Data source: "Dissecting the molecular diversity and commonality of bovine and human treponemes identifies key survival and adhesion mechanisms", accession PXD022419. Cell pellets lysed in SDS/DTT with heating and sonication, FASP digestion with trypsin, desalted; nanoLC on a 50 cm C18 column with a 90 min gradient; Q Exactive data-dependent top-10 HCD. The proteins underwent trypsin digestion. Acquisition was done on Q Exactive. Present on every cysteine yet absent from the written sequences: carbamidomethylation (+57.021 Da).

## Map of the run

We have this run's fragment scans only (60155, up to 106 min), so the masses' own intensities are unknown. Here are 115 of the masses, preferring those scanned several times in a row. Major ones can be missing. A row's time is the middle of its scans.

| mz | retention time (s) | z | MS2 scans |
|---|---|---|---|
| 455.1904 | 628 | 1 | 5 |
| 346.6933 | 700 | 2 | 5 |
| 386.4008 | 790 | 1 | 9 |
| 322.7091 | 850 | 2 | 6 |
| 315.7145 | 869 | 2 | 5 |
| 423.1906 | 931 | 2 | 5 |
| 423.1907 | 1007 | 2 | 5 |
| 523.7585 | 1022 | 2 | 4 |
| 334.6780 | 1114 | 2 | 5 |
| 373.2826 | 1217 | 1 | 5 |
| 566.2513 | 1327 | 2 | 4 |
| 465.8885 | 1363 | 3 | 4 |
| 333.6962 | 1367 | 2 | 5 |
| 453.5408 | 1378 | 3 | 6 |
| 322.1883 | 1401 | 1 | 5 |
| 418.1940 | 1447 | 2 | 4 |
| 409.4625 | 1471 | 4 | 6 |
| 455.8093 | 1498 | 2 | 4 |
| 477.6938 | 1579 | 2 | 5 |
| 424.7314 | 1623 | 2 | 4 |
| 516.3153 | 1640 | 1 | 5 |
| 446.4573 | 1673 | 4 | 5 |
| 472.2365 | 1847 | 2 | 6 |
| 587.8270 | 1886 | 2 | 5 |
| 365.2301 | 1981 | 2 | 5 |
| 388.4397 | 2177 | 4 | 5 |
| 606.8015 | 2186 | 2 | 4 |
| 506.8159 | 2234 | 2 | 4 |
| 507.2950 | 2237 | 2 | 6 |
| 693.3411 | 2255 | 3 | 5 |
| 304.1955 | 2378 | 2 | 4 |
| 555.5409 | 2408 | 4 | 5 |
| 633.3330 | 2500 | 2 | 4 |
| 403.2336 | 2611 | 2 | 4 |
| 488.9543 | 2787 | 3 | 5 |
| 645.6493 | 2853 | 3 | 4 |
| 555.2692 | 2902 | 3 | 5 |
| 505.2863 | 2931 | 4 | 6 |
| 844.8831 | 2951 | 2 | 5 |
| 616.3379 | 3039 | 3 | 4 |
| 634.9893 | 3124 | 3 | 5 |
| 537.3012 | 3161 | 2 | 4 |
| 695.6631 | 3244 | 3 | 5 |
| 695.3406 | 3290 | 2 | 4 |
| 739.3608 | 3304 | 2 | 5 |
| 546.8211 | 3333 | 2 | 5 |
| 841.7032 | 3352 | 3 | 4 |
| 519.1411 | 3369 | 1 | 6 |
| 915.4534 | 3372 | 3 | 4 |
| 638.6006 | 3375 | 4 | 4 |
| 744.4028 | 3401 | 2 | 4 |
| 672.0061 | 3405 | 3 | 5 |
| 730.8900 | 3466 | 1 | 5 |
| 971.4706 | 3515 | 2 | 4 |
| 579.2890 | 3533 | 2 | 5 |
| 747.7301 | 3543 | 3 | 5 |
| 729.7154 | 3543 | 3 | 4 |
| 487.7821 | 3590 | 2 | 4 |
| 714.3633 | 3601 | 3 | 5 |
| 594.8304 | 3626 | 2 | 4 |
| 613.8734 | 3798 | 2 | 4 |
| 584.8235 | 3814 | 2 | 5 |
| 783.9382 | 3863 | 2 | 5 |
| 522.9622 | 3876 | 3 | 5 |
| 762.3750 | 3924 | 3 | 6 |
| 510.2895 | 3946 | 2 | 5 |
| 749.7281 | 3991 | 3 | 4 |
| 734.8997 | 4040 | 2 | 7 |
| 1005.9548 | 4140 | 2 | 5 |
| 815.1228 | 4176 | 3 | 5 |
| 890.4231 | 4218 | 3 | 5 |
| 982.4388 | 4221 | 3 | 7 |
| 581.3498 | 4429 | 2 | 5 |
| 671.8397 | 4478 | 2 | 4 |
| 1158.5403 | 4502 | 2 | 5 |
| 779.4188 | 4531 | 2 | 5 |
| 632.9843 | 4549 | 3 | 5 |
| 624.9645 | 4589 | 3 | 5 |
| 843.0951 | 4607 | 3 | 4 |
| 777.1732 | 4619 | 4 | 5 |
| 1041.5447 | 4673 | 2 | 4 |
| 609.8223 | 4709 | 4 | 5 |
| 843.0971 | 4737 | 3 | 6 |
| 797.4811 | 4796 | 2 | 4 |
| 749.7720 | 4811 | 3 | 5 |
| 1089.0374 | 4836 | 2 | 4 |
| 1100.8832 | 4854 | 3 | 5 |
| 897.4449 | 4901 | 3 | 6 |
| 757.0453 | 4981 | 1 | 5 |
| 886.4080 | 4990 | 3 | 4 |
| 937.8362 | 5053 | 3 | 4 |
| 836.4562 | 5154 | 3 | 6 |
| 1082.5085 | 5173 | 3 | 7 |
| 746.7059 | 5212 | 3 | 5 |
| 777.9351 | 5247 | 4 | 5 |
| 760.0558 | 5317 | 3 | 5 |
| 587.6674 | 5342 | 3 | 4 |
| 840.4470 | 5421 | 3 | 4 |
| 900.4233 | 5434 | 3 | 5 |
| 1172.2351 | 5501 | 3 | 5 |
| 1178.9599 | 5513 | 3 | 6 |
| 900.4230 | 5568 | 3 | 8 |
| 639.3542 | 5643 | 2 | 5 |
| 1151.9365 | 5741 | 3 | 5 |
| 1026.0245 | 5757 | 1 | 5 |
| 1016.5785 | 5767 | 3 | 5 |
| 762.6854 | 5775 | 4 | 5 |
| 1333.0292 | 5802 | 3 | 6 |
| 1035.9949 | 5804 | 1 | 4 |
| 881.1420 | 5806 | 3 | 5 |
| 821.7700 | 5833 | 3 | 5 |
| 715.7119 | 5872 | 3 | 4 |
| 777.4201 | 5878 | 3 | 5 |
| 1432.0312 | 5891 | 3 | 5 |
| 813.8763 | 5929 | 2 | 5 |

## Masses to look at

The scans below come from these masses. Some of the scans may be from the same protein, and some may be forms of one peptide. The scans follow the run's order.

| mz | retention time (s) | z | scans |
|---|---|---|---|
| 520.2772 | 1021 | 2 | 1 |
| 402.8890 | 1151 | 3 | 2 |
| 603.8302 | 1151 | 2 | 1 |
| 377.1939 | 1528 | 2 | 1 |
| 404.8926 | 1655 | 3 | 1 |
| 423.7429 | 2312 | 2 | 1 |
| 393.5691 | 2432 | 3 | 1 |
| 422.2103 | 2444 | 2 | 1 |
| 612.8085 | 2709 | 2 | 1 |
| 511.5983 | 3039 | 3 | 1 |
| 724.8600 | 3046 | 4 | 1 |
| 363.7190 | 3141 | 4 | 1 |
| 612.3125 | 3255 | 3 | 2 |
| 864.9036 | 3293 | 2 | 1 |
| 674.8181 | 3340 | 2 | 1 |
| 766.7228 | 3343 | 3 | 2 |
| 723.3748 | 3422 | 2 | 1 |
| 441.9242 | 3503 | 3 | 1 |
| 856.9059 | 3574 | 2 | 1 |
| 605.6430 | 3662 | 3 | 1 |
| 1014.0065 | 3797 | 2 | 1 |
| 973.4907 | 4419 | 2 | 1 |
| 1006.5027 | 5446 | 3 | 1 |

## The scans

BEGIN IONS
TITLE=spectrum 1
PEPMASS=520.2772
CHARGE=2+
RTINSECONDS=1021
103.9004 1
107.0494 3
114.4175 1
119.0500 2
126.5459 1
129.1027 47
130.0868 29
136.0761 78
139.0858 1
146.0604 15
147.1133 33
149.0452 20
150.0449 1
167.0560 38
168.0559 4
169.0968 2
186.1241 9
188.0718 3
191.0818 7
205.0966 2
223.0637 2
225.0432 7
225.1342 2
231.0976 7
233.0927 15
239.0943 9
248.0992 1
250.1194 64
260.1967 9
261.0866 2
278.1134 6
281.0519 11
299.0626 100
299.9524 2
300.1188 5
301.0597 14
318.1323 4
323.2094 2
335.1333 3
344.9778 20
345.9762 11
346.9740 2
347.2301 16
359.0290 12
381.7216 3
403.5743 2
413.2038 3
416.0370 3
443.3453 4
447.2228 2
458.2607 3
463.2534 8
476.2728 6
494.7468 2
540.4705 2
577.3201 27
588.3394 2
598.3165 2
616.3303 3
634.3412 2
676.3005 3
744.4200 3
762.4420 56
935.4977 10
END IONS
Annotated peaks: y1 +K (147.1133), y2 +L (260.1967), y3 +S (347.2301), y4 +E (476.2728), y5 +T (577.3201), y7 +GK (762.4420), y7++ (381.7216), y8++ +Y (463.2534), b2 +NY (278.1134), b3 +G (335.1333), b8++ (447.2228), y1-H2O (129.1027), y1-NH3 (130.0868), y4-H2O (458.2607), y7-H2O (744.4200), b2-NH3 (261.0866), b6-NH3 (676.3005), a2 (250.1194), GK internal (186.1241), TE internal (231.0976), TES-H2O internal (300.1188), TES internal (318.1323), Imm-Y (136.0761)
Proposed peptide: NYGKTESLK
How sure: confident
Runners-up: -
Protein: Arginine--tRNA ligase (argS, A0AAE6IVN8, Treponema phagedenis)

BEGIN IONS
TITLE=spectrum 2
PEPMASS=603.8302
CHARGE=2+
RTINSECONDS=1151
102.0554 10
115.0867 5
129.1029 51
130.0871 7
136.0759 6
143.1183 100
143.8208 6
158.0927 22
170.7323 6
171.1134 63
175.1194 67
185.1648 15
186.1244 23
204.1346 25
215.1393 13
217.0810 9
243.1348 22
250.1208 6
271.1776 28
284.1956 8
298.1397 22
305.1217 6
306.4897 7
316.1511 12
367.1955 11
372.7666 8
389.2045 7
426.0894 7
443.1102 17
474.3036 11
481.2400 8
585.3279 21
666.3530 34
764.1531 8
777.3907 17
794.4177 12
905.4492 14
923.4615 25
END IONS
Annotated peaks: y2 +GK (204.1346), y3 +Y (367.1955), y4 +N (481.2400), y6 +GK (666.3530), y7 +Q (794.4177), y8 +E (923.4615), b2 +AV (171.1134), b3 +I (284.1956), y1-H2O (129.1029), y1-NH3 (130.0871), y2-H2O (186.1244), y7-NH3 (777.3907), y7-NH3++ (389.2045), y8-H2O (905.4492), a2 (143.1183), IE-CO internal (215.1393), IE internal (243.1348), Imm-E (102.0554), Imm-Y (136.0759)
Proposed peptide: AVIEQGKNYGK
How sure: confident
Runners-up: -
Protein: Arginine--tRNA ligase (argS, A0AAE6IVN8, Treponema phagedenis)

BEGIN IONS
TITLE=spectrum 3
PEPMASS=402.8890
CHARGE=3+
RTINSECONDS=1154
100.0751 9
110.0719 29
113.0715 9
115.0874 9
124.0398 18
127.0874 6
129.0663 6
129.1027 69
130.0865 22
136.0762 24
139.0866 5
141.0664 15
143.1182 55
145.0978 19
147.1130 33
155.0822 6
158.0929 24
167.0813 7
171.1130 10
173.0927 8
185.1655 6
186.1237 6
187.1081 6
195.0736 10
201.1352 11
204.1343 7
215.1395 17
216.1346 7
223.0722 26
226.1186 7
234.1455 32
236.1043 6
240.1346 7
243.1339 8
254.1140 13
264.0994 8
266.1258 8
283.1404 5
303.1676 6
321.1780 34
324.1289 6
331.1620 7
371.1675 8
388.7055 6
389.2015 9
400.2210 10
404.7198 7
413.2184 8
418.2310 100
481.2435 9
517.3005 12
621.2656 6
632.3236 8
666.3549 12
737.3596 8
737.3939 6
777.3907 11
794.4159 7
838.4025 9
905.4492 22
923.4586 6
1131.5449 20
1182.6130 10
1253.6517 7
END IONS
The same neutral mass as scan 2, at another charge and at about the same time. The peaks in common include scan 2's b2, y2, y4, y6, y7 and y8.
Annotated peaks: y1 +K (147.1130), y2 +G (204.1343), y4 +NY (481.2435), y6 +GK (666.3549), y7 +Q (794.4159), y8 +E (923.4586), b2 +AV (171.1130), y1-H2O (129.1027), y1-NH3 (130.0865), y2-H2O (186.1237), y2-NH3 (187.1081), y7-NH3 (777.3907), y7-NH3++ (389.2015), y8-H2O (905.4492), a2 (143.1182), Imm-Y (136.0762)
Proposed peptide: AVIEQGKNYGK
How sure: confident
Runners-up: -
Protein: Arginine--tRNA ligase (argS, A0AAE6IVN8, Treponema phagedenis)
Probable second peptide in the scan: NAATAGHEKVDVPSSK, 4+, precursor 403.46. Ions: y2 (234.1455), y3 (321.1780), y4 (418.2310), y5 (517.3005), y6 (632.3236), y11 (1182.6130), y12 (1253.6517)

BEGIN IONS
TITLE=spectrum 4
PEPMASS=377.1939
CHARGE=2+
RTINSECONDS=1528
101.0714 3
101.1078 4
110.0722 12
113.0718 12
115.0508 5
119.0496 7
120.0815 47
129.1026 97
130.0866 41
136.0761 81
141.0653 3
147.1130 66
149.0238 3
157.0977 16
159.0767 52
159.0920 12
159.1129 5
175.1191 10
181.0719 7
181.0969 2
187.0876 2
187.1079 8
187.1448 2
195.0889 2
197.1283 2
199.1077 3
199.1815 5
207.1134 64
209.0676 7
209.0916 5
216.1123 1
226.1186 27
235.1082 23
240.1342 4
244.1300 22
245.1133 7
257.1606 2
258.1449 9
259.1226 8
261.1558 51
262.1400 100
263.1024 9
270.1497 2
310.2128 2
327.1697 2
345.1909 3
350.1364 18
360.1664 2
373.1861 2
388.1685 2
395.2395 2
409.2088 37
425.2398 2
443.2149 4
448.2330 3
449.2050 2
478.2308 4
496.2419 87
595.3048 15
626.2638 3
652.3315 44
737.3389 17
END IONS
Annotated peaks: y1 +K (147.1130), y2 +D (262.1400), y3 +F (409.2088), y4 +S (496.2419), y5 +V (595.3048), y6 +G (652.3315), b2 +TG (159.0767), b3 +V (258.1449), y1-H2O (129.1026), y1-NH3 (130.0866), y2-H2O (244.1300), y2-NH3 (245.1133), y4-H2O (478.2308), b2-H2O (141.0653), b3-H2O (240.1342), b4-H2O (327.1697), GV internal (157.0977), VS-CO internal (159.1129), VS internal (187.1079), SF-CO internal (207.1134), SF internal (235.1082), FD internal (263.1024), SFD internal (350.1364), VSFD internal (449.2050), Imm-K (101.1078), Imm-F (120.0815)
Proposed peptide: TGVSFDK
How sure: confident
Runners-up: -
Protein: Arginine--tRNA ligase (argS, A0AAE6IVN8, Treponema phagedenis)

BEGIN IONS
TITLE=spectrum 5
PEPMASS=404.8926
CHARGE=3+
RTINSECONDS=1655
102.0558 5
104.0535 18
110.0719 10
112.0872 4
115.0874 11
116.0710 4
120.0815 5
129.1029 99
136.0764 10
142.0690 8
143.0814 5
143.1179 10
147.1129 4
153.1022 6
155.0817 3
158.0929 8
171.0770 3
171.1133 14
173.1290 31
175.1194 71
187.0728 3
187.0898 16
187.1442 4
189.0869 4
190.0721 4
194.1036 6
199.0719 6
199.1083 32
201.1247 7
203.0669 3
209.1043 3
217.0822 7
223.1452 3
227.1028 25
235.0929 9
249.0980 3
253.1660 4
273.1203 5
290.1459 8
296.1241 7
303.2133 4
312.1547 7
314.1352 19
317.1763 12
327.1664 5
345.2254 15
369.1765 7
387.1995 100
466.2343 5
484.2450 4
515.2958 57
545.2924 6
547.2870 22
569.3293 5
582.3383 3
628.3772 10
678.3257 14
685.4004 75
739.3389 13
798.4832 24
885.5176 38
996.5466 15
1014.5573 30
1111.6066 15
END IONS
Annotated peaks: y1 +R (175.1194), y2 +D (290.1459), y3 +P (387.1995), y3++ (194.1036), y4 +K (515.2958), y5 +I (628.3772), y6 +G (685.4004), y7 +L (798.4832), y8 +S (885.5176), y9 +E (1014.5573), y10 +P (1111.6066), b2 +TP (199.1083), y1-NH3 (158.0929), y2-NH3 (273.1203), y9-H2O (996.5466), a2 (171.1133), SL-CO internal (173.1290), ES-CO internal (189.0869), ES-H2O internal (199.0719), SL internal (201.1247), ES internal (217.0822), PE internal (227.1028), PES-H2O internal (296.1241), PES internal (314.1352), PESLG internal (484.2450), Imm-E (102.0558), Imm-R-NH3 (112.0872)
Proposed peptide: TPESLGIKPDR
How sure: confident
Runners-up: -
Protein: Arginine--tRNA ligase (argS, A0AAE6IVN8, Treponema phagedenis)

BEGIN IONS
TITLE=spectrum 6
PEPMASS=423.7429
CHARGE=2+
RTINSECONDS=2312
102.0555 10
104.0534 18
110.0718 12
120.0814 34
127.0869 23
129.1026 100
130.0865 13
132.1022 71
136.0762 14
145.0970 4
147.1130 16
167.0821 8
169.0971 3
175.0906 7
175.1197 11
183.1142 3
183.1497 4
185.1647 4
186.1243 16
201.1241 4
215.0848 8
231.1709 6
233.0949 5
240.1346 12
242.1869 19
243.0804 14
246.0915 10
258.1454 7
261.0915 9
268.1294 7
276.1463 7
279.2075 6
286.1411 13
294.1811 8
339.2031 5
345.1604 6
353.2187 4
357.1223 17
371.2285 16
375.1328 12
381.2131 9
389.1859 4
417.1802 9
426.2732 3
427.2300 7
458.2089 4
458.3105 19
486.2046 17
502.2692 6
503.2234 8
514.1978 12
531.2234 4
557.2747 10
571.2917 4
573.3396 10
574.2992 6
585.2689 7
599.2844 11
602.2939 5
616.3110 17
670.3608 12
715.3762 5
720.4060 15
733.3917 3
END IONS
Annotated peaks: y1 +I (132.1022), y2 +V (231.1709), y6 (733.3917), b2 +LK (242.1869), b3 +E (371.2285), b4 +M (502.2692), b5 +N (616.3110), b6 +V (715.3762), b3-H2O (353.2187), b5-NH3 (599.2844), MNV internal (345.1604), EMN-H2O internal (357.1223), EMN internal (375.1328), KEM internal (389.1859), Imm-E (102.0555), Imm-M (104.0534)
Proposed peptide: LKEMNVI
How sure: confident
Runners-up: -
Protein: PTS sugar transporter subunit IIB (FUT82_14165, A0A0B7GV45, Treponema phagedenis)

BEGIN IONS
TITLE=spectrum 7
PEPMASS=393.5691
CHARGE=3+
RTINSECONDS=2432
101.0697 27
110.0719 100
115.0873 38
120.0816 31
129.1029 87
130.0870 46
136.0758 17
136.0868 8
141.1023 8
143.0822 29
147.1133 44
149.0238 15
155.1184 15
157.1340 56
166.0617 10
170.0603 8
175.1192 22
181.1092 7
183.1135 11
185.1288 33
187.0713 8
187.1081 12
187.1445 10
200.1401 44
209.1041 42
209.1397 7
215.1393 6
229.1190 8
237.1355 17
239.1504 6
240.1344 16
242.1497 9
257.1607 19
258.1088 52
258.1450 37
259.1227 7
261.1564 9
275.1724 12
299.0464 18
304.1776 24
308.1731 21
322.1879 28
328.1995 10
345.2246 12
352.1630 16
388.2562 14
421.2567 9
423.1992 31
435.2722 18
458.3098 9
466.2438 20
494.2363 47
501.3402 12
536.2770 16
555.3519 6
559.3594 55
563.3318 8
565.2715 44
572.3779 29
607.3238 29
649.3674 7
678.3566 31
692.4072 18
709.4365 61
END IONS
Annotated peaks: y1 +K (147.1133), y2 +Q (275.1724), y3 +L (388.2562), y4 +L (501.3402), y5 +A (572.3779), y6 +H (709.4365), b2 +IA (185.1288), b6 (607.3238), b7 +A (678.3566), y1-H2O (129.1029), y1-NH3 (130.0870), y2-H2O (257.1607), y2-NH3 (258.1450), y5-NH3 (555.3519), y6-NH3 (692.4072), a2 (157.1340), AAD internal (258.1088), VHA internal (308.1731), HAL internal (322.1879), DVH internal (352.1630), VHAL internal (421.2567), ADVH internal (423.1992), HALL internal (435.2722), Imm-Q (101.0697), Imm-H (110.0719)
Proposed peptide: IAADVHALLQK
How sure: confident
Runners-up: -
Protein: Arginine--tRNA ligase (argS, A0AAE6IVN8, Treponema phagedenis)

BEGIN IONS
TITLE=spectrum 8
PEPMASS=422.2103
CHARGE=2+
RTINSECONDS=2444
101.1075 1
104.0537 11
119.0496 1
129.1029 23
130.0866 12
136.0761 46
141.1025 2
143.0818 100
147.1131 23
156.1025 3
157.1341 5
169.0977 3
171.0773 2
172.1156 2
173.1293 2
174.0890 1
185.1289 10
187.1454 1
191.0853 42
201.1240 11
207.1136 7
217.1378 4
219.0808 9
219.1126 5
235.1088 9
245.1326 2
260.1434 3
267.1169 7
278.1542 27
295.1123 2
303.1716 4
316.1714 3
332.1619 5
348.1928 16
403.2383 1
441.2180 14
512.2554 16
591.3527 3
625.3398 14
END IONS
Annotated peaks: y1 +K (147.1131), y2 +M (278.1542), y3 +Y (441.2180), y4 +A (512.2554), y5 +L (625.3398), b2 +SM (219.0808), b3 +L (332.1619), y1-H2O (129.1029), y1-NH3 (130.0866), y2-H2O (260.1434), a2 (191.0853), LA-CO internal (157.1341), LA internal (185.1289), AY-CO internal (207.1136), ML-CO internal (217.1378), AY internal (235.1088), ML internal (245.1326), YM-CO internal (267.1169), YM internal (295.1123), MLA internal (316.1714), LAY internal (348.1928), Imm-K (101.1075), Imm-M (104.0537), Imm-Y (136.0761)
Proposed peptide: SMLAYMK
How sure: confident
Runners-up: -
Protein: Arginine--tRNA ligase (argS, A0AAE6IVN8, Treponema phagedenis)

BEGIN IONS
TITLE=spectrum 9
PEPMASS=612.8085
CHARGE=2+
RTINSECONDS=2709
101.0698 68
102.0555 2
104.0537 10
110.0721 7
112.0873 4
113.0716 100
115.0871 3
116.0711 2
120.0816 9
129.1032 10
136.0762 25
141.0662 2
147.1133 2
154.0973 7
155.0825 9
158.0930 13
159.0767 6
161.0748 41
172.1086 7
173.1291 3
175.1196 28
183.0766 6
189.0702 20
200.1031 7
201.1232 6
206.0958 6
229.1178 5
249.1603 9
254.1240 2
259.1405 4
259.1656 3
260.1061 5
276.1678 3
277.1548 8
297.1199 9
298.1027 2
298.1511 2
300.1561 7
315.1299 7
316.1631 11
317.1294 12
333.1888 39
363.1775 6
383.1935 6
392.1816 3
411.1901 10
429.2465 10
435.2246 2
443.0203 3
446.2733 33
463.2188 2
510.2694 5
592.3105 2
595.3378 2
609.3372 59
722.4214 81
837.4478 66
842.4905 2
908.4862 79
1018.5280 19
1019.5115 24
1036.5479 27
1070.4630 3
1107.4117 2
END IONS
Annotated peaks: y1 +R (175.1196), y2 +T (276.1678), y3 +G (333.1888), y4 +I (446.2733), y5 +Y (609.3372), y6 +L (722.4214), y7 +D (837.4478), y8 +A (908.4862), y9 +Q (1036.5479), b2 +GM (189.0702), b3 +Q (317.1294), y1-NH3 (158.0930), y2-NH3 (259.1405), y3-NH3 (316.1631), y4-NH3 (429.2465), y5-NH3 (592.3105), y9-H2O (1018.5280), y9-NH3 (1019.5115), a2 (161.0748), GT-H2O internal (141.0662), GT internal (159.0767), QA-CO internal (172.1086), QA internal (200.1031), DL-CO internal (201.1232), DL internal (229.1178), LY-CO internal (249.1603), MQ internal (260.1061), LY internal (277.1548), ADL internal (300.1561), QAD internal (315.1299), DLY internal (392.1816), YIGT internal (435.2246), ADLY internal (463.2188), Imm-Q (101.0698), Imm-M (104.0537), Imm-R-NH3 (112.0873), Imm-Y (136.0762)
Proposed peptide: GMQADLYIGTR
How sure: confident
Runners-up: -
Protein: PTS sugar transporter subunit IIB (FUT82_14165, A0A0B7GV45, Treponema phagedenis)

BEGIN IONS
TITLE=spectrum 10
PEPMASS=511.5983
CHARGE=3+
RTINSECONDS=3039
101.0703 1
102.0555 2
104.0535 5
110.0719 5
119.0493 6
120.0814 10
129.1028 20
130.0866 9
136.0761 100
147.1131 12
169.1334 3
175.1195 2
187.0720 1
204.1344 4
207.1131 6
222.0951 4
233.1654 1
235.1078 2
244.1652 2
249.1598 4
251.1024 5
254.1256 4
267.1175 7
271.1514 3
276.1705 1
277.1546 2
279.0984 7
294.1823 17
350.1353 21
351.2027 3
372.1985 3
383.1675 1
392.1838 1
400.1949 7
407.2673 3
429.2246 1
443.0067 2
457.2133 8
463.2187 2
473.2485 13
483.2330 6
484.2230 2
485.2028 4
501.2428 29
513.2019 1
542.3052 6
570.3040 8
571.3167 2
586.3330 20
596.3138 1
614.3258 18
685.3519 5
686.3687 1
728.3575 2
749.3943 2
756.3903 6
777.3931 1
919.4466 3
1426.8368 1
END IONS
Annotated peaks: y1 +K (147.1131), y2 +F (294.1823), y3 +I (407.2673), y3++ (204.1344), y5 +DY (685.3519), y6 +A (756.3903), y7 +Y (919.4466), b2 +NR (271.1514), b3 +E (400.1949), b4 +T (501.2428), b5 +I (614.3258), b6 +Y (777.3931), y1-H2O (129.1028), y1-NH3 (130.0866), y2-H2O (276.1705), y2-NH3 (277.1546), b2-NH3 (254.1256), b3-NH3 (383.1675), b4-H2O (483.2330), b4-NH3 (484.2230), b5-H2O (596.3138), a3 (372.1985), a4 (473.2485), a5 (586.3330), a6 (749.3943), AD internal (187.0720), YA-CO internal (207.1131), YA internal (235.1078), DY-CO internal (251.1024), DY internal (279.0984), YAD internal (350.1353), DYI internal (392.1838), IYAD internal (463.2187), YADY internal (513.2019), Imm-E (102.0555), Imm-F (120.0814), Imm-Y (136.0761)
Proposed peptide: NRETIYADYIFK
How sure: confident
Runners-up: -
Protein: Arginine deiminase (arcA, A0AAE6IX00, Treponema phagedenis)

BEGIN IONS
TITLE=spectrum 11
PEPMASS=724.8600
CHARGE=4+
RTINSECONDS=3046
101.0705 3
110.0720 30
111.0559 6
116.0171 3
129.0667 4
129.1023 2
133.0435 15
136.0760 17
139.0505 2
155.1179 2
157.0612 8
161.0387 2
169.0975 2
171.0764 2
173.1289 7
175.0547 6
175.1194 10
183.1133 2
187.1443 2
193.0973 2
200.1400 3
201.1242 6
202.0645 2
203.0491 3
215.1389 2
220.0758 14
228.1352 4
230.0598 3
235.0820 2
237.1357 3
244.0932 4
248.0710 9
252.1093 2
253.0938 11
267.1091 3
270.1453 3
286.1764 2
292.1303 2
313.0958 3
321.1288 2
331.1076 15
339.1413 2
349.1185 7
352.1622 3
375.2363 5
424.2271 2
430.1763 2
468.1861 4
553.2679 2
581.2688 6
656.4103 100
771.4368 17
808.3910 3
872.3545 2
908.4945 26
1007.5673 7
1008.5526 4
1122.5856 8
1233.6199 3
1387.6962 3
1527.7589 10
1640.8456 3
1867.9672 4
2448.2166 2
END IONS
Annotated peaks: nothing assigned
Proposed peptide: unidentified
A peptide near this m/z would explain some peaks: CSTVLSNHELNLGGYQDVHDPAITVR, 4+, precursor 724.61. Ions: y1 (175.1194), b2 (248.0710), b3 (349.1185), y3 (375.2363), y6 (656.4103), y7 (771.4368), y8 (908.4945), y9 (1007.5673), y10 (1122.5856), y14 (1527.7589), y15 (1640.8456), y17 (1867.9672), y22 (2448.2166)

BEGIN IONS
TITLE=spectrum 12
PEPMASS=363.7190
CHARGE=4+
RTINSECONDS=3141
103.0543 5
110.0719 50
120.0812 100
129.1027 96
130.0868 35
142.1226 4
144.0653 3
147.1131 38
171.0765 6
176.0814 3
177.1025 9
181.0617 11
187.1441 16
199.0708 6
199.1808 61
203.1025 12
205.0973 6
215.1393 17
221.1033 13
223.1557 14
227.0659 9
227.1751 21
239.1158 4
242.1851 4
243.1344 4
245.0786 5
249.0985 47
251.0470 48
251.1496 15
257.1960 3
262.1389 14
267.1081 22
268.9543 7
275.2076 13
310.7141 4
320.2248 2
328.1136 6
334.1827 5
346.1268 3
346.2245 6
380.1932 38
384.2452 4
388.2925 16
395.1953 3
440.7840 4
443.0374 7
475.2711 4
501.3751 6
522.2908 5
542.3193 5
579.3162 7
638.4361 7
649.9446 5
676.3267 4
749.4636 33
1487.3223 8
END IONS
Annotated peaks: y1 +K (147.1131), y2 +K (275.2076), y3 +L (388.2925), y4 +I (501.3751), y5 +H (638.4361), y6++ +E (384.2452), y7++ +L (440.7840), b2 +LI (227.1751), y1-H2O (129.1027), y1-NH3 (130.0868), y2-H2O (257.1960), y6-H2O (749.4636), a2 (199.1808), EDT-H2O internal (328.1136), EDT internal (346.1268), LEH internal (380.1932), Imm-H (110.0719)
Proposed peptide: LIEDTLEHILKK
How sure: confident
Runners-up: -
Protein: Arginine deiminase (arcA, A0AAE6IX00, Treponema phagedenis)

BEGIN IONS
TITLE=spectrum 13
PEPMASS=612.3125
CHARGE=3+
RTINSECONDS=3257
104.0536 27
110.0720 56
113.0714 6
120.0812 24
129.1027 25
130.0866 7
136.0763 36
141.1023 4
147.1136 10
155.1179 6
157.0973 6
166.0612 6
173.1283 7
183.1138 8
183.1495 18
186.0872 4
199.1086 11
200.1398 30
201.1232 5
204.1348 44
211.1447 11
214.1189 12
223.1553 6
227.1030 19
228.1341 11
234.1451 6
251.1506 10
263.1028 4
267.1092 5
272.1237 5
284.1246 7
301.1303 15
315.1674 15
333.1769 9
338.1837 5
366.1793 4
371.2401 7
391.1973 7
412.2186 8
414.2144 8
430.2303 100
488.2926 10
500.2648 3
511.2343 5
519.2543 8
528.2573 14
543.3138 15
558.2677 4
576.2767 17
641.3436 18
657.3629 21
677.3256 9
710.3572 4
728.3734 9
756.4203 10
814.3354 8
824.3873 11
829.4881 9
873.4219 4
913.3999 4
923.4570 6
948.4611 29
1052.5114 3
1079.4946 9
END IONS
Annotated peaks: y1 +K (147.1136), y2 +G (204.1348), y3 +E (333.1769), y4 +P (430.2303), y5 +L (543.3138), y6 +N (657.3629), y7 +V (756.4203), b2 +NL (228.1341), b3 +Y (391.1973), b4 +H (528.2573), b5 +L (641.3436), b6 +S (728.3734), b8 +YG (948.4611), b9 +M (1079.4946), y1-H2O (129.1027), y1-NH3 (130.0866), y3-H2O (315.1674), y4-H2O (412.2186), b4-NH3 (511.2343), b6-H2O (710.3572), b7-H2O (873.4219), a2 (200.1398), a4 (500.2648), LS-CO internal (173.1283), LS-H2O internal (183.1138), LP-CO internal (183.1495), PE-CO internal (199.1086), LS internal (201.1232), LP internal (211.1447), VN internal (214.1189), HL-CO internal (223.1553), PE internal (227.1030), HL internal (251.1506), PEG internal (284.1246), YH internal (301.1303), HLS internal (338.1837), LYH internal (414.2144), Imm-M (104.0536), Imm-H (110.0720), Imm-Y (136.0763)
Proposed peptide: NLYHLSYGMVNLPEGK
How sure: confident
Runners-up: -
Protein: Arginine--tRNA ligase (argS, A0AAE6IVN8, Treponema phagedenis)
Probable second peptide in the scan: VGDFDLHEVFTGGGGNSK, 3+, precursor 612.63. Ions: b2 (157.0973), y2 (234.1451), b3 (272.1237), y6 (519.2543), y7 (576.2767), y8 (677.3256), y9 (824.3873), b8 (913.3999), y10 (923.4570)

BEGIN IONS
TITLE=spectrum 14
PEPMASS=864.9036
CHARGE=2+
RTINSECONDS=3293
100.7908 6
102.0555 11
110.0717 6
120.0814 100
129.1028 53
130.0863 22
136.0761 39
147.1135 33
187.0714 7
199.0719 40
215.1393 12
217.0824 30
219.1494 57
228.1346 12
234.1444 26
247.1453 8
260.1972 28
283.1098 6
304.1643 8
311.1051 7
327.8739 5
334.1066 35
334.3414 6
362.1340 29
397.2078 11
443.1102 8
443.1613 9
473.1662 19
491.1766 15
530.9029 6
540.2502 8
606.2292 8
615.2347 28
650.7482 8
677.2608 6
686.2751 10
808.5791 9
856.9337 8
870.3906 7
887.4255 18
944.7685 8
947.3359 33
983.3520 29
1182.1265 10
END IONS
Annotated peaks: y1 +K (147.1135), y2 +S (234.1444), y3 +Y (397.2078), y7 (887.4255), b2 +FV (247.1453), b3 +G (304.1643), y1-H2O (129.1028), y1-NH3 (130.0863), y7-NH3 (870.3906), a2 (219.1494), GEM[+15.9949] internal (334.1066), Imm-E (102.0555), Imm-F (120.0814), Imm-Y (136.0761)
Proposed peptide: FVGEM[+15.9949]YVQFNTYSK
How sure: fairly confident
Runners-up: -
Protein: Arginine--tRNA ligase (argS, A0AAE6IVN8, Treponema phagedenis)

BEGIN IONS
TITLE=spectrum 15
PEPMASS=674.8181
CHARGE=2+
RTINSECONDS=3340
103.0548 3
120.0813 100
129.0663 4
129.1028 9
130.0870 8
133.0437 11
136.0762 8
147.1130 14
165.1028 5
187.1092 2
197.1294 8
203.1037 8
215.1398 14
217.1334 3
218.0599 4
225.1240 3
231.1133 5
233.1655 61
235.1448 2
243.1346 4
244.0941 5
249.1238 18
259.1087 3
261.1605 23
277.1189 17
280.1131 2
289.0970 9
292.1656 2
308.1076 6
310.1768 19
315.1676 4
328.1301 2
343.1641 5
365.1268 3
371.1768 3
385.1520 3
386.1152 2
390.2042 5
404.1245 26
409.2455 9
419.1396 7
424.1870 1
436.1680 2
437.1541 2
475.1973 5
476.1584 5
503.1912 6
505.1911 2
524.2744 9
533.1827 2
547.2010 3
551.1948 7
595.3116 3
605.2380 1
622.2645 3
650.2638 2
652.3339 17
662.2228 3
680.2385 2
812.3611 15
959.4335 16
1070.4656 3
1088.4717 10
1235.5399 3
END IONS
Annotated peaks: y1 +K (147.1130), y2 +Y (310.1768), y3 +V (409.2455), y4 +D (524.2744), y5 +A (595.3116), y6 +G (652.3339), y7 +C (812.3611), y8 +F (959.4335), y9 +E (1088.4717), y10 +F (1235.5399), b2 +IF (261.1605), b3 +E (390.2042), y1-H2O (129.1028), y1-NH3 (130.0870), y2-H2O (292.1656), y9-H2O (1070.4656), a2 (233.1655), GA internal (129.0663), CG internal (218.0599), GAD internal (244.0941), FE-CO internal (249.1238), FE-H2O internal (259.1087), FE internal (277.1189), FC-CO internal (280.1131), CGA internal (289.0970), FC internal (308.1076), GADV internal (343.1641), FCG internal (365.1268), CGAD internal (404.1245), FEF internal (424.1870), FCGA internal (436.1680), Imm-F (120.0813), Imm-C(cam) (133.0437), Imm-Y (136.0762)
Proposed peptide: IFEFCGADVYK
How sure: confident
Runners-up: -
Protein: Arginine--tRNA ligase (argS, A0AAE6IVN8, Treponema phagedenis)

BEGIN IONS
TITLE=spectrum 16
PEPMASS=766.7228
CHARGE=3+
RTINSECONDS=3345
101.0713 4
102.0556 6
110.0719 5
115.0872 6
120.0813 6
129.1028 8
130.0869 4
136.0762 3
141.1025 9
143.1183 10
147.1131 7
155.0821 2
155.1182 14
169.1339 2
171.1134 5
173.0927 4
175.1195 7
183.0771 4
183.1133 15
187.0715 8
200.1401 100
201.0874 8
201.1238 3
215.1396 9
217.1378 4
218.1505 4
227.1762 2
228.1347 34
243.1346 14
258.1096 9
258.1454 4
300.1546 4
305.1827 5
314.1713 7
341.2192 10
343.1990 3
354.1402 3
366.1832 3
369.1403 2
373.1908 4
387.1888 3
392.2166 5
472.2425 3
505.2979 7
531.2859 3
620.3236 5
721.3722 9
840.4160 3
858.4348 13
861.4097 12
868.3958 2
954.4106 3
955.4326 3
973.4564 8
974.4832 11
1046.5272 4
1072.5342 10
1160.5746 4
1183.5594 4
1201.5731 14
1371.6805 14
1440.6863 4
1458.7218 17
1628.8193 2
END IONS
Annotated peaks: y1 +K (147.1131), y2 +A (218.1505), y3 +S (305.1827), y4 +S (392.2166), y5 +L (505.2979), y6 +D (620.3236), y7 +T (721.3722), y8 +H (858.4348), y9 +D (973.4564), y10 +V (1072.5342), y11 +E (1201.5731), y13 +GI (1371.6805), y14 +S (1458.7218), y16 +GI (1628.8193), b2 +NI (228.1347), b3 +L (341.2192), y1-H2O (129.1028), y1-NH3 (130.0869), y2-NH3 (201.1238), y8-H2O (840.4160), y11-H2O (1183.5594), y14-H2O (1440.6863), a2 (200.1401), GI-CO internal (143.1183), GI internal (171.1134), EA-CO internal (173.0927), EA-H2O internal (183.0771), EG internal (187.0715), EA internal (201.0874), LE-CO internal (215.1396), IL internal (227.1762), LE internal (243.1346), AEG internal (258.1096), GIS internal (258.1454), EGI internal (300.1546), LEA internal (314.1713), DHT internal (354.1402), EGIS internal (387.1888), Imm-E (102.0556), Imm-H (110.0719)
Proposed peptide: NILEAEGISGIEVDHTDLSSAK
How sure: confident
Runners-up: -
Protein: PTS sugar transporter subunit IIB (FUT82_14165, A0A0B7GV45, Treponema phagedenis)

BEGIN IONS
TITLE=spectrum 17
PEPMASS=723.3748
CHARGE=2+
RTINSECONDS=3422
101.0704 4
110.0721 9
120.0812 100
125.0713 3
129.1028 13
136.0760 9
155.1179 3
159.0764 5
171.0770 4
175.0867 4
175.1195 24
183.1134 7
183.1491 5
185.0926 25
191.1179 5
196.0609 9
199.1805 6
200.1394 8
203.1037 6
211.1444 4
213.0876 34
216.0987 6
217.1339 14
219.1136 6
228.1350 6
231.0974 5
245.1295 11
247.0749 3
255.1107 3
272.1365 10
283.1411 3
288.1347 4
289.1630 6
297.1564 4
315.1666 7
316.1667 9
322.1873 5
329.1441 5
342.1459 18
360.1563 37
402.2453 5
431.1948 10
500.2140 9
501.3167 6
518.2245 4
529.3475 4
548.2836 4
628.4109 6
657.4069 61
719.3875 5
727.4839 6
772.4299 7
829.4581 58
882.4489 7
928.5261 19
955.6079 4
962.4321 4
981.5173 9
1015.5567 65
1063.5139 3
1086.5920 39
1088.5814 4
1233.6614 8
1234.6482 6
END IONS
Annotated peaks: y1 +R (175.1195), y2 +N (289.1630), y3 +L (402.2453), y4 +V (501.3167), y6 +GV (657.4069), y7 +D (772.4299), y8 +G (829.4581), y9 +V (928.5261), y10 +S (1015.5567), y11 +A (1086.5920), y12 +F (1233.6614), b2 +DP (213.0876), b3 +F (360.1563), b4 +A (431.1948), b5 +S (518.2245), y2-NH3 (272.1365), b3-H2O (342.1459), b5-H2O (500.2140), a2 (185.0926), AS internal (159.0764), FA-CO internal (191.1179), LN-CO internal (200.1394), PF-CO internal (217.1339), FA internal (219.1136), LN internal (228.1350), PF internal (245.1295), ASVG internal (315.1666), PFA internal (316.1667), VGDG internal (329.1441), Imm-F (120.0812)
Proposed peptide: DPFASVGDGVVLNR
How sure: confident
Runners-up: -
Protein: Arginine deiminase (arcA, A0AAE6IX00, Treponema phagedenis)

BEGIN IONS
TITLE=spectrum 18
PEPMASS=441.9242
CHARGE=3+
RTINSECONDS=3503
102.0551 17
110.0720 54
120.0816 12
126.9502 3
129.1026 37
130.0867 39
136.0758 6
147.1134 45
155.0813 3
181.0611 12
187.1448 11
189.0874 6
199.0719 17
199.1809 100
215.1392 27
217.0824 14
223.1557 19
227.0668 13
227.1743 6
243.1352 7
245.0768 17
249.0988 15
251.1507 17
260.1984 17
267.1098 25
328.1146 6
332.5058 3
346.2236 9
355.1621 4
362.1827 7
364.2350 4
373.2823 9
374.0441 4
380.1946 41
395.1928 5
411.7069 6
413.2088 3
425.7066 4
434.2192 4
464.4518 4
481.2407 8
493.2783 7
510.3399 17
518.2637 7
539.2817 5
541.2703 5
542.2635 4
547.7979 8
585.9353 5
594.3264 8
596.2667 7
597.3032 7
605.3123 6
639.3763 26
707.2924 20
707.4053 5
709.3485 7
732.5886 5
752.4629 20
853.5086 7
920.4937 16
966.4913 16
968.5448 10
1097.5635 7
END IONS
Relative to scan 12, the neutral mass is about 128.10 Da lighter. Shared peaks include that scan's b2 and y1. Moved by the same mass: scan 12's y3 to 260.1984 (y2 here), y4 to 373.2823 (y3 here), y5 to 510.3399 (y4 here).
Annotated peaks: y1 +K (147.1134), y2 +L (260.1984), y3 +I (373.2823), y3++ (187.1448), y4 +H (510.3399), y5 +E (639.3763), y6 +L (752.4629), y7 +T (853.5086), y8 +D (968.5448), y9 +E (1097.5635), b2 +LI (227.1743), y1-H2O (129.1026), y1-NH3 (130.0867), a2 (199.1809), DT-CO internal (189.0874), DT-H2O internal (199.0719), TL internal (215.1392), DT internal (217.0824), HI-CO internal (223.1557), ED-H2O internal (227.0668), IE internal (243.1352), ED internal (245.0768), EH-H2O internal (249.0988), HI internal (251.1507), EH internal (267.1098), LEH-H2O internal (362.1827), HIL internal (364.2350), LEH internal (380.1946), TLEH internal (481.2407), LEHI internal (493.2783), Imm-E (102.0551), Imm-H (110.0720)
Proposed peptide: LIEDTLEHILK
How sure: confident
Runners-up: -
Protein: Arginine deiminase (arcA, A0AAE6IX00, Treponema phagedenis)

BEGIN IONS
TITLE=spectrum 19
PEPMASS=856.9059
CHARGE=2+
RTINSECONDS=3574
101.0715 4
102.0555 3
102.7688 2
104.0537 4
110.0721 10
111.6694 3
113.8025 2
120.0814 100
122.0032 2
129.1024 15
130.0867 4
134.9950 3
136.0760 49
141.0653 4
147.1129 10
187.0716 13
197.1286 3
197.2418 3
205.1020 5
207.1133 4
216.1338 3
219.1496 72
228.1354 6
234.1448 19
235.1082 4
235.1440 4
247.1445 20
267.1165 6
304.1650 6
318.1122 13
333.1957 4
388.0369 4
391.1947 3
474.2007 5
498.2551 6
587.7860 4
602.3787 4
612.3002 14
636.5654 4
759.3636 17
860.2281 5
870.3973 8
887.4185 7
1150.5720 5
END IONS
Compared with scan 14, the neutral mass is about 16.00 Da lighter. Shared peaks include that scan's b2, b3, y1, y2 and y7.
Annotated peaks: y1 +K (147.1129), y2 +S (234.1448), y4 +TY (498.2551), y5 +N (612.3002), y6 +F (759.3636), y7 +Q (887.4185), b2 +FV (247.1445), b3 +G (304.1650), y1-H2O (129.1024), y1-NH3 (130.0867), y2-H2O (216.1338), y7-NH3 (870.3973), a2 (219.1496), GE internal (187.0716), VQ internal (228.1354), GEM internal (318.1122), YVQ internal (391.1947), Imm-Q (101.0715), Imm-E (102.0555), Imm-M (104.0537), Imm-F (120.0814), Imm-Y (136.0760)
Proposed peptide: FVGEMYVQFNTYSK
How sure: confident
Runners-up: -
Protein: Arginine--tRNA ligase (argS, A0AAE6IVN8, Treponema phagedenis)

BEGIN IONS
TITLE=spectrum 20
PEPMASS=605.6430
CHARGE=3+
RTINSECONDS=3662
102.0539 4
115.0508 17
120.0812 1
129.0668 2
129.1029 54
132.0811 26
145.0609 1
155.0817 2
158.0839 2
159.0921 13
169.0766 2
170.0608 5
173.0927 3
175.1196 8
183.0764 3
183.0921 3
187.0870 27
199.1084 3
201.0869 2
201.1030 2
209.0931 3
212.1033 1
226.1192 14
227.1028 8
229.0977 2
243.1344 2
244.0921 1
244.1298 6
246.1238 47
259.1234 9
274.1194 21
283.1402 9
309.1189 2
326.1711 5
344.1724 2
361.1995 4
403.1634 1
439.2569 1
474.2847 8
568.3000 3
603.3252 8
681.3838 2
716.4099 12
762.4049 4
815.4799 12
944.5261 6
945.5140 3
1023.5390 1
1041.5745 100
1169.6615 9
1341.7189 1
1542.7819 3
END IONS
Annotated peaks: y1 +R (175.1196), y2 +W (361.1995), y3 +L (474.2847), y4 +E (603.3252), y5 +L (716.4099), y6 +V (815.4799), y7 +E (944.5261), y8 +P (1041.5745), y9 +K (1169.6615), y11 +GD (1341.7189), b2 +SW (274.1194), b3 +E (403.1634), y2-NH3 (344.1724), y13-H2O++ (762.4049), a2 (246.1238), AG internal (129.0668), EA-CO internal (173.0927), EA-H2O internal (183.0764), PE-CO internal (199.1084), EA internal (201.0869), PE-H2O internal (209.0931), PE internal (227.1028), LE internal (243.1344), AGD internal (244.0921), DK internal (244.1298), PEV internal (326.1711), PEVL internal (439.2569), PEVLE internal (568.3000), PEVLEL internal (681.3838), Imm-E (102.0539), Imm-W (159.0921)
Proposed peptide: SWEAGDKPEVLELWR
How sure: fairly confident
Runners-up: -
Protein: Arginine--tRNA ligase (argS, A0AAE6IVN8, Treponema phagedenis)

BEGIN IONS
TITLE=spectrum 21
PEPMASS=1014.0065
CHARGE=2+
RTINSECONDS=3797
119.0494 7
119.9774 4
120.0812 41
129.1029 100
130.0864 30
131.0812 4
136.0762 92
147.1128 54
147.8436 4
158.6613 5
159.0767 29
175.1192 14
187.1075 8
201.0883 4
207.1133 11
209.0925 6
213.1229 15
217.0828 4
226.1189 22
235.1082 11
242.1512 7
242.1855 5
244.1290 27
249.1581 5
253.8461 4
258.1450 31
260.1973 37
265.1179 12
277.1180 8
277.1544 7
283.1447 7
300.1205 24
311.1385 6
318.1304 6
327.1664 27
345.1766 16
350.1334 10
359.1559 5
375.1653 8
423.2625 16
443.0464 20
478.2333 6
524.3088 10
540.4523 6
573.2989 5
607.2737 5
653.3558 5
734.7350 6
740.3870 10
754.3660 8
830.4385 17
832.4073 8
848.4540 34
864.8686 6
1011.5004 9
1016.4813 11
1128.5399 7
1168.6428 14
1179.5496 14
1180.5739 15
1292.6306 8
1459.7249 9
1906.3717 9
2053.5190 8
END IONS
Compared with scan 4, this peptide measures about 1273.63 Da heavier. Shared peaks include scan 4's b2, b3 and y1.
Annotated peaks: y1 +K (147.1128), y2 +L (260.1973), y3 +Y (423.2625), y4 +T (524.3088), y5 +E (653.3558), y6 +S (740.3870), y8 +FE (1016.4813), y9 +Y (1179.5496), y10 +L (1292.6306), b2 +TG (159.0767), b3 +V (258.1450), b4 +S (345.1766), b6 +FD (607.2737), b8 +KL (848.4540), b9 +Y (1011.5004), y1-H2O (129.1029), y1-NH3 (130.0864), y2-H2O (242.1855), b4-H2O (327.1664), b8-H2O (830.4385), a2 (131.0812), VS internal (187.1075), SF-CO internal (207.1133), ES internal (217.0828), SF internal (235.1082), DK internal (244.1290), LY-CO internal (249.1581), TY internal (265.1179), FE internal (277.1180), LY internal (277.1544), YF-CO internal (283.1447), SET-H2O internal (300.1205), YF internal (311.1385), SET internal (318.1304), SFD internal (350.1334), SFDK internal (478.2333), Imm-F (120.0812), Imm-Y (136.0762)
Proposed peptide: TGVSFDKLYFESETYLK
How sure: confident
Runners-up: -
Protein: Arginine--tRNA ligase (argS, A0AAE6IVN8, Treponema phagedenis)

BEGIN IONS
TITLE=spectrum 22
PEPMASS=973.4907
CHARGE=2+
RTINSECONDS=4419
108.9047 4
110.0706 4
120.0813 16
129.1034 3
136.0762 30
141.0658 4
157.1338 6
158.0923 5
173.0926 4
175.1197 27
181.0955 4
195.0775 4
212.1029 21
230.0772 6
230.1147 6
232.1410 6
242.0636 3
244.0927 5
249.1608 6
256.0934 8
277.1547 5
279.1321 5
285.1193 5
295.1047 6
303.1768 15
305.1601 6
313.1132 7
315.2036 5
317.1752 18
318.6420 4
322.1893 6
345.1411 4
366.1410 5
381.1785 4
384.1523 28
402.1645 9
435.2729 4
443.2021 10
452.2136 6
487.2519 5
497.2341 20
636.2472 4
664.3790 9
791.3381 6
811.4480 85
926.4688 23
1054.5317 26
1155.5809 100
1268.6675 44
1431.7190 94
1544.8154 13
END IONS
Annotated peaks: y1 +R (175.1197), y2 +F (322.1893), y3 +I (435.2729), y6 +GTA (664.3790), y7 +F (811.4480), y8 +D (926.4688), y9 +Q (1054.5317), y10 +T (1155.5809), y11 +I (1268.6675), y12 +Y (1431.7190), y13 +L (1544.8154), b3 +GDG (230.0772), b5 +TA (402.1645), y1-NH3 (158.0923), y2-NH3 (305.1601), b4-H2O (313.1132), b5-H2O (384.1523), b6-H2O (497.2341), TA internal (173.0926), TQ-H2O internal (212.1029), TQ internal (230.1147), QD internal (244.0927), LY-CO internal (249.1608), LY internal (277.1547), TQD internal (345.1411), Imm-F (120.0813), Imm-Y (136.0762)
Proposed peptide: GDGTALYITQDFGTAIFR
How sure: confident
Runners-up: -
Protein: Arginine--tRNA ligase (argS, A0AAE6IVN8, Treponema phagedenis)

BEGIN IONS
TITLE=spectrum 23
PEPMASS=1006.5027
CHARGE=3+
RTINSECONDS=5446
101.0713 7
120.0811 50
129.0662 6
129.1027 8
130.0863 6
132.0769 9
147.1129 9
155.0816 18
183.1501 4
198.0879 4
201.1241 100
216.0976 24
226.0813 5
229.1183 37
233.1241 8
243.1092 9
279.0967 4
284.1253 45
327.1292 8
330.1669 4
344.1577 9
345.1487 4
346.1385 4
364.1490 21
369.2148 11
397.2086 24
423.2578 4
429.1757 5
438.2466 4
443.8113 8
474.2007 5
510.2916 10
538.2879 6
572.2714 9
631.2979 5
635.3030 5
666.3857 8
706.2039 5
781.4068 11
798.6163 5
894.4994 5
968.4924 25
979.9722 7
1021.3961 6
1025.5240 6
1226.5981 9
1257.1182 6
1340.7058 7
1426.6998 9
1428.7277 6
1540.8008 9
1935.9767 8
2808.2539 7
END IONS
Annotated peaks: y1 +K (147.1129), y3 +YI (423.2578), y4 +D (538.2879), y5 +K (666.3857), y6 +D (781.4068), y7 +I (894.4994), y8 +M (1025.5240), y10 +SN (1226.5981), y12 +SL (1426.6998), y17 (1935.9767), y17++ (968.4924), b2 +DI (229.1183), b3 +T (330.1669), b5 +NQ (572.2714), y1-H2O (129.1027), y1-NH3 (130.0863), a2 (201.1241), PG internal (155.0816), TN-H2O internal (198.0879), TN internal (216.0976), NQ internal (243.1092), DY internal (279.0967), PGE internal (284.1253), TNQ internal (344.1577), FTD-H2O internal (346.1385), FTD internal (364.1490), PGEI internal (397.2086), NMID internal (474.2007), PGEIL internal (510.2916), Imm-Q (101.0713), Imm-F (120.0811)
Proposed peptide: DITNQFTDFPGEILSLSNMIDKDYIK
How sure: confident
Runners-up: -
Protein: PTS sugar transporter subunit IIB (FUT82_14165, A0A0B7GV45, Treponema phagedenis)

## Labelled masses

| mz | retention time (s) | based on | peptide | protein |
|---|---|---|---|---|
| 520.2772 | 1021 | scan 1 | NYGKTESLK | argS |
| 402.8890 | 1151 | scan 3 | AVIEQGKNYGK | argS |
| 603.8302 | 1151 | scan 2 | AVIEQGKNYGK | argS |
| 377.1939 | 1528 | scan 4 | TGVSFDK | argS |
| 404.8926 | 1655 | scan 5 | TPESLGIKPDR | argS |
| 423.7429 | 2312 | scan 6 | LKEMNVI | PTS sugar transporter subunit IIB (A0A0B7GV45) |
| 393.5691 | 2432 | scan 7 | IAADVHALLQK | argS |
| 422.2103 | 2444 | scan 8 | SMLAYMK | argS |
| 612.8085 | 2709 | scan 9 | GMQADLYIGTR | PTS sugar transporter subunit IIB (A0A0B7GV45) |
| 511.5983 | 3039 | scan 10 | NRETIYADYIFK | arcA |
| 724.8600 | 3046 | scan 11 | unassigned | - |
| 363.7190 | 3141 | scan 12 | LIEDTLEHILKK | arcA |
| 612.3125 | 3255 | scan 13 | NLYHLSYGMVNLPEGK | argS |
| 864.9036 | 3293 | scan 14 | FVGEM[+15.9949]YVQFNTYSK | argS |
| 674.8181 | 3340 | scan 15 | IFEFCGADVYK | argS |
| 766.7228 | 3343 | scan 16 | NILEAEGISGIEVDHTDLSSAK | PTS sugar transporter subunit IIB (A0A0B7GV45) |
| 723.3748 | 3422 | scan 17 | DPFASVGDGVVLNR | arcA |
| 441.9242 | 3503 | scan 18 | LIEDTLEHILK | arcA |
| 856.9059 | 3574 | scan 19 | FVGEMYVQFNTYSK | argS |
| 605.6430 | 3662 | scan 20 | SWEAGDKPEVLELWR | argS |
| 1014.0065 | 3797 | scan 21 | TGVSFDKLYFESETYLK | argS |
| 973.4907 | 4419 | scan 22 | GDGTALYITQDFGTAIFR | argS |
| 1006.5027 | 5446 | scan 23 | DITNQFTDFPGEILSLSNMIDKDYIK | PTS sugar transporter subunit IIB (A0A0B7GV45) |

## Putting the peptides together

- Scans 1, 2, 3, 4, 5, 7, 8, 13, 14, 15, 19, 20, 21 and 22: 12 peptides of Arginine--tRNA ligase (argS, A0AAE6IVN8, Treponema phagedenis). These scans cover residues 63-73, 106-121, 155-165, 179-185, 191-215, 231-245, 262-278, 317-334 and 372-387 of its 590 residues.
- Scans 6, 9, 16 and 23: 4 peptides of PTS sugar transporter subunit IIB (FUT82_14165, A0A0B7GV45, Treponema phagedenis). These scans cover residues 23-81 and 88-94 of its 94 residues.
- Scans 10, 12, 17 and 18: 4 peptides of Arginine deiminase (arcA, A0AAE6IX00, Treponema phagedenis). These scans cover residues 162-175, 182-193 and 312-323 of its 407 residues.